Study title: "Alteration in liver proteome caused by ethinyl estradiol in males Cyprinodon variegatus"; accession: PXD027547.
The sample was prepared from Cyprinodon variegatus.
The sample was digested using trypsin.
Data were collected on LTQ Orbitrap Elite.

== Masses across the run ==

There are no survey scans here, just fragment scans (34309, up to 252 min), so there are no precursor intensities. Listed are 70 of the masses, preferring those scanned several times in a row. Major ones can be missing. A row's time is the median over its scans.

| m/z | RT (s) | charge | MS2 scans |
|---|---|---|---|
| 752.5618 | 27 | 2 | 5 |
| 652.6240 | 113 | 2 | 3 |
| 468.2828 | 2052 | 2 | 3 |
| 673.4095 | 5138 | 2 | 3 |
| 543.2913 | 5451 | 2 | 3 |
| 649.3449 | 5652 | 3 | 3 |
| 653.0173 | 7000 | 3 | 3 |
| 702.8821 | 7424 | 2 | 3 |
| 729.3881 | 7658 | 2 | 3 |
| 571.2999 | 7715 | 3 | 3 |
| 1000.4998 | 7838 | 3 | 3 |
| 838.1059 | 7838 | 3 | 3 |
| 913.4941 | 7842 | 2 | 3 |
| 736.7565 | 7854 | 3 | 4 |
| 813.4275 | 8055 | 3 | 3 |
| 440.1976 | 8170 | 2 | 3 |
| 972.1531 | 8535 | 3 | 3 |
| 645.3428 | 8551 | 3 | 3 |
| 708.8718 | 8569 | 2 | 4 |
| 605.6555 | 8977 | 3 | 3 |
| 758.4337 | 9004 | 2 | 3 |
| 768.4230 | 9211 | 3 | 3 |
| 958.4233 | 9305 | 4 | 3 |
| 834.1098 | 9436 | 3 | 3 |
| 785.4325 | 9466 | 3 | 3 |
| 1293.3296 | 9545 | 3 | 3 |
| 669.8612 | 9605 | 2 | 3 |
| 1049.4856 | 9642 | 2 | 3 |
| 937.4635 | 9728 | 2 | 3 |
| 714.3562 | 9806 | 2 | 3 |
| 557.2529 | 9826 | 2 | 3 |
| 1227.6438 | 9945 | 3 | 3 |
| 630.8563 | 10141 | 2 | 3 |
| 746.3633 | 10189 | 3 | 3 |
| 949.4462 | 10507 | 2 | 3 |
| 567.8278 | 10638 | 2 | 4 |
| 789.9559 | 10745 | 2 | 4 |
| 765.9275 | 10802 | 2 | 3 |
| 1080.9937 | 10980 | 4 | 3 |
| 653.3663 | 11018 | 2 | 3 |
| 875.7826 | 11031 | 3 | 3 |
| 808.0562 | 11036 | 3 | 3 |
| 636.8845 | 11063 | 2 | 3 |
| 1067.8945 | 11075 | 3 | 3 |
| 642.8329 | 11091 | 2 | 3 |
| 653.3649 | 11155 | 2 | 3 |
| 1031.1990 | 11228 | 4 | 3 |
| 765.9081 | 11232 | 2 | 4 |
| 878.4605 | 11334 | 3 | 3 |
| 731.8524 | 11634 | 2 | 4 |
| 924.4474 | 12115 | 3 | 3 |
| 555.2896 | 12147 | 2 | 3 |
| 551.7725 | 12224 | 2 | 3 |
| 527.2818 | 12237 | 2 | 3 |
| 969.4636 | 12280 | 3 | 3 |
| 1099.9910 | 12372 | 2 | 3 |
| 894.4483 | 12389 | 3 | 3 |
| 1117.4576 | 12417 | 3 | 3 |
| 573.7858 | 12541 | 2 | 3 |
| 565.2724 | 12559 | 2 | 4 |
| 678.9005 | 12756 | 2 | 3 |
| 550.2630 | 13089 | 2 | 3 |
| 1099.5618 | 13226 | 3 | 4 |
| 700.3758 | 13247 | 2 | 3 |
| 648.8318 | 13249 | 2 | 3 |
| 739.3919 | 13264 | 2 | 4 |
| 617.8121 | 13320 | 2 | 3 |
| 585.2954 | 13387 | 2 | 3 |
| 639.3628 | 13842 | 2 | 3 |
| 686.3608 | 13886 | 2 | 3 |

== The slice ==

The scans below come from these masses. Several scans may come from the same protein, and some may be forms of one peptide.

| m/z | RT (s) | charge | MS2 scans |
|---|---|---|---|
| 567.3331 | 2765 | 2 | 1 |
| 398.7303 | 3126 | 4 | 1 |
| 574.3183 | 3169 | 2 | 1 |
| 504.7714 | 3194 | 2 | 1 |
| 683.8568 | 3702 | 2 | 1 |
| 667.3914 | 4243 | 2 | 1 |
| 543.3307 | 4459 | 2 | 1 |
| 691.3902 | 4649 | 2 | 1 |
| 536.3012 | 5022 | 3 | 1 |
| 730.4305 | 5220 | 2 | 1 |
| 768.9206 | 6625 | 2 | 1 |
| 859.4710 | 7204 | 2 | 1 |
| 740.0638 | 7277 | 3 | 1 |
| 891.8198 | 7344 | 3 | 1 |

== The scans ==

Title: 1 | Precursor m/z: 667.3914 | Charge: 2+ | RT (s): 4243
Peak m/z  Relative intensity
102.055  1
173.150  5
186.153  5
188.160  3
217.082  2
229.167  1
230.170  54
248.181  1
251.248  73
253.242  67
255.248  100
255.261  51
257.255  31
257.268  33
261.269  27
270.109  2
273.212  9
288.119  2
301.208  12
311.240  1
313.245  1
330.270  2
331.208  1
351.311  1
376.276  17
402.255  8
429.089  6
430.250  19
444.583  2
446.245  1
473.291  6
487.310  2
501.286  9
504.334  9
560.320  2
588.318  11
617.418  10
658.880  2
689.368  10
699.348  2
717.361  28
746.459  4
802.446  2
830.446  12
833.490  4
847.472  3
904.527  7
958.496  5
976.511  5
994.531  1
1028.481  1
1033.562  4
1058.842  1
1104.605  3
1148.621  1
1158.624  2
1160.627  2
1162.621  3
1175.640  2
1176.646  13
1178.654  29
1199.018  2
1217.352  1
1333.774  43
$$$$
Call: (+229.16)-AEASELQK(+229.16) - very strong
From: Mitochondrial import inner membrane translocase subunit (A0A3Q2DRZ1)
Assigned peaks:
- 376.276: y1
- 504.334: y2
- 617.418: y3
- 746.459: y4
- 833.490: y5
- 904.527: y6
- 1033.562: y7
- 301.208: b1
- 430.250: b2
- 501.286: b3
- 588.318: b4
- 717.361: b5
- 830.446: b6
- 958.496: b7
- 487.310: y2-NH3
- 699.348: b5-H2O
- 273.212: a1
- 402.255: a2
- 473.291: a3
- 560.320: a4
- 689.368: a5
- 802.446: a6
- 658.880: precursor-NH3²⁺
- 1333.774: precursor
- 270.109: EAS-H2O internal
- 288.119: EAS internal
- 102.055: E immonium
- 230.170: intact tag

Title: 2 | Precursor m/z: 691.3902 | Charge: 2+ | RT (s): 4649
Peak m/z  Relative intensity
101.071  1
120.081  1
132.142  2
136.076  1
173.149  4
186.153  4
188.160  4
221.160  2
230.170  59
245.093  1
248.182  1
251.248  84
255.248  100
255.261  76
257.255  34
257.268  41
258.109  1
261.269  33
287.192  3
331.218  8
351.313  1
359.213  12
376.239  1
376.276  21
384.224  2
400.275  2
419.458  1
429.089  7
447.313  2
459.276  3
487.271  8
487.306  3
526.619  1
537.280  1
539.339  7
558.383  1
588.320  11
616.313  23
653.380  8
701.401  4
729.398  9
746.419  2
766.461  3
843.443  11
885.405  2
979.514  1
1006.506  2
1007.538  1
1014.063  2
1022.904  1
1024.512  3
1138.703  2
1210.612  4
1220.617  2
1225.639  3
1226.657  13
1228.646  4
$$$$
Call: (+229.16)-EQELNYK(+229.16) - very strong
From: Major vault protein (A0A3Q2D114)
Assigned peaks:
- 376.276: y1
- 539.339: y2
- 653.380: y3
- 766.461: y4
- 359.213: b1
- 487.271: b2
- 616.313: b3
- 729.398: b4
- 843.443: b5
- 1006.506: b6
- 331.218: a1
- 459.276: a2
- 588.320: a3
- 701.401: a4
- 101.071: Q immonium
- 136.076: Y immonium
- 230.170: intact tag

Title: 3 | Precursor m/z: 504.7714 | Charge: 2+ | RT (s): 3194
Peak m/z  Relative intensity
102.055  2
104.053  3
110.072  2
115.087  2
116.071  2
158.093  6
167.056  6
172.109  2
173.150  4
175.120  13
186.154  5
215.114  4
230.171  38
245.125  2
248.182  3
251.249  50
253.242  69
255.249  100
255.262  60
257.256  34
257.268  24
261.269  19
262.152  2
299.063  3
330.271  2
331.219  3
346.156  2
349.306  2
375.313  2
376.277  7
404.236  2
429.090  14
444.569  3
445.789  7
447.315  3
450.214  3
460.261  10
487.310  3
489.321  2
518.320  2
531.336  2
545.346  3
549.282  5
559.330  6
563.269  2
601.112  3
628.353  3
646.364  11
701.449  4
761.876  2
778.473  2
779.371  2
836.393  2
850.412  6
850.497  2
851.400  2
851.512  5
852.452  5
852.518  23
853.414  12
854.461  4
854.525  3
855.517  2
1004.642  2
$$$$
Call: (+229.16)-TEVSMGR - strong
From: Elongation factor Ts, mitochondrial (TSFM, A0A3Q2C708)
Assigned peaks:
- 175.120: y1
- 450.214: y4
- 549.282: y5
- 331.219: b1
- 460.261: b2
- 559.330: b3
- 646.364: b4
- 158.093: y1-NH3
- 215.114: y2-NH3
- 346.156: y3-NH3
- 628.353: b4-H2O
- 531.336: a3
- 102.055: E immonium
- 104.053: M immonium
- 230.171: intact tag

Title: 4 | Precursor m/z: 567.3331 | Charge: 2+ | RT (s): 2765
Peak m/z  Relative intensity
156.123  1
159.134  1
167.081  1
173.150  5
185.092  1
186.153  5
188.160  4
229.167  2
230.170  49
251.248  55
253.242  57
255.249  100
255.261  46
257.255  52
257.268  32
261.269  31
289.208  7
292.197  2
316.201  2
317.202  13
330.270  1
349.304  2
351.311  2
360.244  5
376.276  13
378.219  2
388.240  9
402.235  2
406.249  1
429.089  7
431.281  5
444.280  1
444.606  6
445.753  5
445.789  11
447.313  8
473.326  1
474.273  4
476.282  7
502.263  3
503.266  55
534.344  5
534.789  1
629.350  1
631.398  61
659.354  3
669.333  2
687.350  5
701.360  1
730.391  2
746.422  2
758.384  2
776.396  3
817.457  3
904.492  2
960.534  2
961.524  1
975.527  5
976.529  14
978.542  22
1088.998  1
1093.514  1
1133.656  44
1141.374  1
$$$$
Call: (+229.16)-SADPSAK(+229.16) - very strong
From: Plakophilin 3b (A0A3Q2CJP1)
Assigned peaks:
- 376.276: y1
- 447.313: y2
- 534.344: y3
- 631.398: y4
- 316.201: y4²⁺
- 746.422: y5
- 817.457: y6
- 317.202: b1
- 388.240: b2
- 503.266: b3
- 687.350: b5
- 758.384: b6
- 669.333: b5-H2O
- 289.208: a1
- 360.244: a2
- 659.354: a5
- 730.391: a6
- 1133.656: precursor
- 230.170: intact tag

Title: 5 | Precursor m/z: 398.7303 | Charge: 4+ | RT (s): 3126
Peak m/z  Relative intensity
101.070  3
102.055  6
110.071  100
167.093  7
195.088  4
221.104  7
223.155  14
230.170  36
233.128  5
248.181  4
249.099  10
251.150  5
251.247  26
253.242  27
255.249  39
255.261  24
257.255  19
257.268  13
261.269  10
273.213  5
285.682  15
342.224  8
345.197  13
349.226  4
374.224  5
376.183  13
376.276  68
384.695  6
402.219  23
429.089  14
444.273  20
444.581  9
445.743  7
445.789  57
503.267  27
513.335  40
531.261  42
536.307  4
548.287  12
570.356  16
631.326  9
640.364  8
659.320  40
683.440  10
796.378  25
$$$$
Call: (+229.16)-DGEQHILGHK(+229.16) - very strong
From: Elongation factor Ts, mitochondrial (TSFM, A0A3Q2C708)
Assigned peaks:
- 376.276: y1
- 513.335: y2
- 570.356: y3
- 285.682: y3²⁺
- 683.440: y4
- 342.224: y4²⁺
- 345.197: b1
- 402.219: b2
- 531.261: b3
- 659.320: b4
- 796.378: b5
- 374.224: a2
- 503.267: a3
- 631.326: a4
- 167.093: GH-CO internal
- 195.088: GH internal
- 223.155: HI-CO internal
- 251.150: HI internal
- 101.070: Q immonium
- 102.055: E immonium
- 110.071: H immonium
- 230.170: intact tag

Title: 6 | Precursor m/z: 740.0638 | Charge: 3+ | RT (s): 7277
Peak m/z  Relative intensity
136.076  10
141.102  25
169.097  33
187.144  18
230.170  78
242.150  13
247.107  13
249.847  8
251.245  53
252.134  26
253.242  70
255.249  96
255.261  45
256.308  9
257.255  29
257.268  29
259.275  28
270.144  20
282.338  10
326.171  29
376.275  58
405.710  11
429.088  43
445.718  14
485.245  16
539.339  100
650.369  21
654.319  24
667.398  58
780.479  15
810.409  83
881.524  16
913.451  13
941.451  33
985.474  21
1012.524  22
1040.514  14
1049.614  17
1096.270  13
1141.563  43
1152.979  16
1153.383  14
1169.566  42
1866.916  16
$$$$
Call: not identified

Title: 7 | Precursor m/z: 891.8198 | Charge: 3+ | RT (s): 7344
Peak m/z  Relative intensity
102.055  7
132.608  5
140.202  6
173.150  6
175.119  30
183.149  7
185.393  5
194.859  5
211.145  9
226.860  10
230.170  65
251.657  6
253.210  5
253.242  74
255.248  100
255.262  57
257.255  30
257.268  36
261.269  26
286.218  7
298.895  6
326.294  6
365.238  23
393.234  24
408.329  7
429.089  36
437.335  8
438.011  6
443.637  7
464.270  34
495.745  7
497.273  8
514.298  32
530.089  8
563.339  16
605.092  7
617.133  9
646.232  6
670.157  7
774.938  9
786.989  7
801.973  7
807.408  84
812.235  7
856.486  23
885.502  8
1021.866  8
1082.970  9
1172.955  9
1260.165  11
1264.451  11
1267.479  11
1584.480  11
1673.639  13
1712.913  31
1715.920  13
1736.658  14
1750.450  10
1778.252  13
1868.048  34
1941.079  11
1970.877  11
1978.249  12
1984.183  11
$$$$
Call: (+229.16)-YAVEDPLAEENK(+229.16)GSVVPIER - strong
From: BAAT/Acyl-CoA thioester hydrolase C-terminal domain-containing protein (A0A3Q2E071)
Assigned peaks:
- 175.119: y1
- 514.298: y4
- 856.486: y8
- 885.502: y14²⁺
- 393.234: b1
- 464.270: b2
- 563.339: b3
- 807.408: b5
- 497.273: y4-NH3
- 365.238: a1
- 102.055: E immonium
- 230.170: intact tag

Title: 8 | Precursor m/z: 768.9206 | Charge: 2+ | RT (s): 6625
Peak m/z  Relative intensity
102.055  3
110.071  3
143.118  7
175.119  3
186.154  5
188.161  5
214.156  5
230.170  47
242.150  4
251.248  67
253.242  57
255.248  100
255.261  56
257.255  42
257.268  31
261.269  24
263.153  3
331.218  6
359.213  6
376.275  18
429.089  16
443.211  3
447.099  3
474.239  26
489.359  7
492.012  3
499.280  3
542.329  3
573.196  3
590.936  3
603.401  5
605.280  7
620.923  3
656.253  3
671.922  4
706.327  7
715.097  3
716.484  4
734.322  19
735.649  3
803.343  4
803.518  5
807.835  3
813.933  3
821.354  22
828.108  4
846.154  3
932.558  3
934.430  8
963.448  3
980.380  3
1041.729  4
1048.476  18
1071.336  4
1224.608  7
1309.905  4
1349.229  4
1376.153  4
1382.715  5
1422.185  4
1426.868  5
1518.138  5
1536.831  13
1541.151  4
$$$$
Call: (+229.16)-EDMESLNLK(+229.16) - very strong
From: Spermidine synthase (A0A3Q2FZ42)
Assigned peaks:
- 376.275: y1
- 489.359: y2
- 603.401: y3
- 716.484: y4
- 803.518: y5
- 932.558: y6
- 359.213: b1
- 474.239: b2
- 605.280: b3
- 734.322: b4
- 821.354: b5
- 934.430: b6
- 1048.476: b7
- 803.343: b5-H2O
- 331.218: a1
- 706.327: a4
- 1536.831: precursor
- 102.055: E immonium
- 230.170: intact tag

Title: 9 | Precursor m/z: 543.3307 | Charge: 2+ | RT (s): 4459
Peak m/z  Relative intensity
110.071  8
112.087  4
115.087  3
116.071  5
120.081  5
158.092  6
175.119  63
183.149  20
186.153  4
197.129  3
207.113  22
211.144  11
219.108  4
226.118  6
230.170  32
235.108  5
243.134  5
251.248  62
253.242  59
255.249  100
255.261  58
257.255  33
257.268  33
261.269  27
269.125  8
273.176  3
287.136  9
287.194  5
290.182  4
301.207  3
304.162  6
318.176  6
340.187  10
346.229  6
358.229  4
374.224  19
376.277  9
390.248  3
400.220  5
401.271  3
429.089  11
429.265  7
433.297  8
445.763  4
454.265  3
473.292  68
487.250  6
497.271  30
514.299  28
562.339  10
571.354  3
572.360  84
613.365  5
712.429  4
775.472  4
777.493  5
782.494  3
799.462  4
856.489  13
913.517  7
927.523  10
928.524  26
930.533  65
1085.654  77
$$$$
Call: (+229.16)-GSVVPIER - very strong
From: BAAT/Acyl-CoA thioester hydrolase C-terminal domain-containing protein (A0A3Q2E071)
Assigned peaks:
- 175.119: y1
- 304.162: y2
- 514.299: y4
- 613.365: y5
- 712.429: y6
- 799.462: y7
- 287.194: b1
- 374.224: b2
- 473.292: b3
- 572.360: b4
- 782.494: b6
- 158.092: y1-NH3
- 287.136: y2-NH3
- 400.220: y3-NH3
- 497.271: y4-NH3
- 346.229: a2
- 1085.654: precursor
- 340.187: PIE internal
- 112.087: R-NH3 immonium
- 230.170: intact tag

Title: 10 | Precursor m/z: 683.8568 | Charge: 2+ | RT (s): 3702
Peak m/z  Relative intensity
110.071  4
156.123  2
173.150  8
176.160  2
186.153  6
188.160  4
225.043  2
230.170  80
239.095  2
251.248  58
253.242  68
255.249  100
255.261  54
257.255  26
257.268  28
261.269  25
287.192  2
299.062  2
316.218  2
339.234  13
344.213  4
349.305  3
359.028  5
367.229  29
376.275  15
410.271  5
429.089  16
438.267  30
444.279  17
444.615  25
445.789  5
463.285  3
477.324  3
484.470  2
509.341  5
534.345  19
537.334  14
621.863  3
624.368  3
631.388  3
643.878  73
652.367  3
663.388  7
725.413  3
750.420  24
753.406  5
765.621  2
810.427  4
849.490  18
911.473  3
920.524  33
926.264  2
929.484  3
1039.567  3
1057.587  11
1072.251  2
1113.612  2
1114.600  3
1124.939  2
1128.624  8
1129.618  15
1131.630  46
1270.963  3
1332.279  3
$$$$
Call: unassigned

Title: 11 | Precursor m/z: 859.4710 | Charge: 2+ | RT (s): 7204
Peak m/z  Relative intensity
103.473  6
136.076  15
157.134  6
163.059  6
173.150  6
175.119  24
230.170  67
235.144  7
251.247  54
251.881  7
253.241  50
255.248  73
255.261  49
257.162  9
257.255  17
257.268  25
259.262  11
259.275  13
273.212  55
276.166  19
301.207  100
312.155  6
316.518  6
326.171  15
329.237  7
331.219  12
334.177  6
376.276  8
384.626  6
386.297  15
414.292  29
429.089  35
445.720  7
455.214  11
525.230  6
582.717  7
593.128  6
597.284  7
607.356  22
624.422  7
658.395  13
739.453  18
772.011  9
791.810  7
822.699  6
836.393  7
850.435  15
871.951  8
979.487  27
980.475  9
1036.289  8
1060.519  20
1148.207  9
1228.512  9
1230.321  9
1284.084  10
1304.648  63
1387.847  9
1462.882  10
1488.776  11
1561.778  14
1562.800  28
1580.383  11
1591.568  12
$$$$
Call: (+229.16)-AIPLDENEGIYVR - very strong
From: Major vault protein (A0A3Q2D114)
Assigned peaks:
- 175.119: y1
- 607.356: y5
- 850.435: y7
- 979.487: y8
- 1304.648: y11
- 301.207: b1
- 414.292: b2
- 624.422: b4
- 739.453: b5
- 257.162: y2-NH3
- 273.212: a1
- 386.297: a2
- 326.171: PLD internal
- 334.177: GIY internal
- 455.214: PLDE internal
- 136.076: Y immonium
- 230.170: intact tag

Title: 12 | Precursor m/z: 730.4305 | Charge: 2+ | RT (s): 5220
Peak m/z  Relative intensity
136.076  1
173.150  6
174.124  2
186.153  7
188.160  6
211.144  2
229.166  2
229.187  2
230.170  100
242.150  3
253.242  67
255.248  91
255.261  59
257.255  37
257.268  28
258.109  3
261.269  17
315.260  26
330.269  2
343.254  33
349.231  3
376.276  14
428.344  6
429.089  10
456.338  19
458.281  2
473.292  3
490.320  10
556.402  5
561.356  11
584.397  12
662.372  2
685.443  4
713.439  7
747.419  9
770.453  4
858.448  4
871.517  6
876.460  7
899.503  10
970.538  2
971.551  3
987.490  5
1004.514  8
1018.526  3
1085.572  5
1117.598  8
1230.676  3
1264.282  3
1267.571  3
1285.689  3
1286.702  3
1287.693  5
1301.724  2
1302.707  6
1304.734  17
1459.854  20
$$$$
Call: (+229.16)-LLQEGEANK(+229.16) - very strong
From: Acyl-CoA thioesterase 9, tandem duplicate 1 (A0A3Q2E9E2)
Assigned peaks:
- 376.276: y1
- 490.320: y2
- 561.356: y3
- 747.419: y5
- 876.460: y6
- 1004.514: y7
- 1117.598: y8
- 343.254: b1
- 456.338: b2
- 584.397: b3
- 713.439: b4
- 770.453: b5
- 899.503: b6
- 970.538: b7
- 473.292: y2-NH3
- 858.448: y6-H2O
- 987.490: y7-NH3
- 315.260: a1
- 428.344: a2
- 556.402: a3
- 685.443: a4
- 1459.854: precursor
- 258.109: GEA internal
- 230.170: intact tag

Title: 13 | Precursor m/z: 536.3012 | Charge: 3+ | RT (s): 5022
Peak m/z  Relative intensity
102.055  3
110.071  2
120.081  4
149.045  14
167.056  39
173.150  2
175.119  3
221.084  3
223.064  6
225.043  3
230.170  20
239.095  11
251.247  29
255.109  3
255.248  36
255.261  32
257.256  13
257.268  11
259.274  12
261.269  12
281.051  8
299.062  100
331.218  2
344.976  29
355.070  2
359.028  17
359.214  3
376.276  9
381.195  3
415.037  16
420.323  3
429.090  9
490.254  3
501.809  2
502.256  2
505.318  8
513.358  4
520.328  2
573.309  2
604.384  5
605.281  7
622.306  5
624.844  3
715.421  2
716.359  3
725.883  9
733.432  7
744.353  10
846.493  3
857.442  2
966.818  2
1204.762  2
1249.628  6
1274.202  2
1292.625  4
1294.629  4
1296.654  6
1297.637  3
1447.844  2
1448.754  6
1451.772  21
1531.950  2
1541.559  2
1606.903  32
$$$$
Call: (+229.16)-EMDRLEVEK(+229.16) - strong
From: Major vault protein (A0A3Q2D114)
Assigned peaks:
- 376.276: y1
- 505.318: y2
- 604.384: y3
- 733.432: y4
- 501.809: y6²⁺
- 624.844: y8²⁺
- 359.214: b1
- 490.254: b2
- 605.281: b3
- 381.195: b4²⁺
- 502.256: b6²⁺
- 715.421: y4-H2O
- 744.353: b4-NH3
- 857.442: b5-NH3
- 331.218: a1
- 102.055: E immonium
- 230.170: intact tag

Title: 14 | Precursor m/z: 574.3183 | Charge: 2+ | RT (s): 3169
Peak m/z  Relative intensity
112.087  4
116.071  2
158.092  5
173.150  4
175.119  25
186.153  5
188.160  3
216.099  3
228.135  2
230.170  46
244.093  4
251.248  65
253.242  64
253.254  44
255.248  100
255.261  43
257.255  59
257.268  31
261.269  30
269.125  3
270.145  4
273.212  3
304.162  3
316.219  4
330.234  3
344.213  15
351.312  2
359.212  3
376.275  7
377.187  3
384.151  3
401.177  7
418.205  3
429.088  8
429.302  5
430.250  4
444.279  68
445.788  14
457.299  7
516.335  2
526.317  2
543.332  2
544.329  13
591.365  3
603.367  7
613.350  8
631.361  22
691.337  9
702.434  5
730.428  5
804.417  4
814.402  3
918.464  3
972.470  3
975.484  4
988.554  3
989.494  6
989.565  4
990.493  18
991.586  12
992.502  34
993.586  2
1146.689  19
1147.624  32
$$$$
Call: (+229.16)-NLSSVNER - strong
From: Plakophilin 3b (A0A3Q2CJP1)
Assigned peaks:
- 175.119: y1
- 304.162: y2
- 418.205: y3
- 691.337: y6
- 804.417: y7
- 344.213: b1
- 457.299: b2
- 544.329: b3
- 631.361: b4
- 730.428: b5
- 158.092: y1-NH3
- 401.177: y3-NH3
- 526.317: b3-H2O
- 613.350: b4-H2O
- 316.219: a1
- 429.302: a2
- 516.335: a3
- 603.367: a4
- 702.434: a5
- 1147.624: precursor
- 112.087: R-NH3 immonium
- 230.170: intact tag

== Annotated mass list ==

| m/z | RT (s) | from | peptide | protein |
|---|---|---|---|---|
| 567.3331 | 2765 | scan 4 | (+229.16)-SADPSAK(+229.16) | Plakophilin 3b (A0A3Q2CJP1) |
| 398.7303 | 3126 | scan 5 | (+229.16)-DGEQHILGHK(+229.16) | TSFM |
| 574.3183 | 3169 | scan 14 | (+229.16)-NLSSVNER | Plakophilin 3b (A0A3Q2CJP1) |
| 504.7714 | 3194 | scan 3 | (+229.16)-TEVSMGR | TSFM |
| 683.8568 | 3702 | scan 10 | no label | - |
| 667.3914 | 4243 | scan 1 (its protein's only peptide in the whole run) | (+229.16)-AEASELQK(+229.16) | Mitochondrial import inner membrane translocase subunit (A0A3Q2DRZ1) (rests on one peptide) |
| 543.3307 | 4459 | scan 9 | (+229.16)-GSVVPIER | BAAT/Acyl-CoA thioester hydrolase C-terminal domain-containing protein (A0A3Q2E071) |
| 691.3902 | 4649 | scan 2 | (+229.16)-EQELNYK(+229.16) | Major vault protein (A0A3Q2D114) |
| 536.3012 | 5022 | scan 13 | (+229.16)-EMDRLEVEK(+229.16) | Major vault protein (A0A3Q2D114) |
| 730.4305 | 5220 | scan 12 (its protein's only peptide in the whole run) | (+229.16)-LLQEGEANK(+229.16) | Acyl-CoA thioesterase 9, tandem duplicate 1 (A0A3Q2E9E2) (rests on one peptide) |
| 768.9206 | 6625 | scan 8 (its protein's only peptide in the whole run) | (+229.16)-EDMESLNLK(+229.16) | Spermidine synthase (A0A3Q2FZ42) (rests on one peptide) |
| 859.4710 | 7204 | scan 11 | (+229.16)-AIPLDENEGIYVR | Major vault protein (A0A3Q2D114) |
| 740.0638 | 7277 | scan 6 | no label | - |
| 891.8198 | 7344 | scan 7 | (+229.16)-YAVEDPLAEENK(+229.16)GSVVPIER | BAAT/Acyl-CoA thioester hydrolase C-terminal domain-containing protein (A0A3Q2E071) |

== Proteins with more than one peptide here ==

- Scans 2, 11 and 13: 3 peptides of Major vault protein (A0A3Q2D114). These scans cover residues 414-426, 789-795 and 797-805 of its 881 residues.
- Scans 3 and 5: 2 peptides of Elongation factor Ts, mitochondrial (TSFM, A0A3Q2C708). These scans cover residues 211-217 and 229-238 of its 305 residues.
- Scans 4 and 14: 2 peptides of Plakophilin 3b (A0A3Q2CJP1). These scans cover residues 27-33 and 458-465 of its 789 residues.
- Scans 7 and 9: 2 peptides of BAAT/Acyl-CoA thioester hydrolase C-terminal domain-containing protein (A0A3Q2E071). These scans cover residues 76-95 of its 218 residues.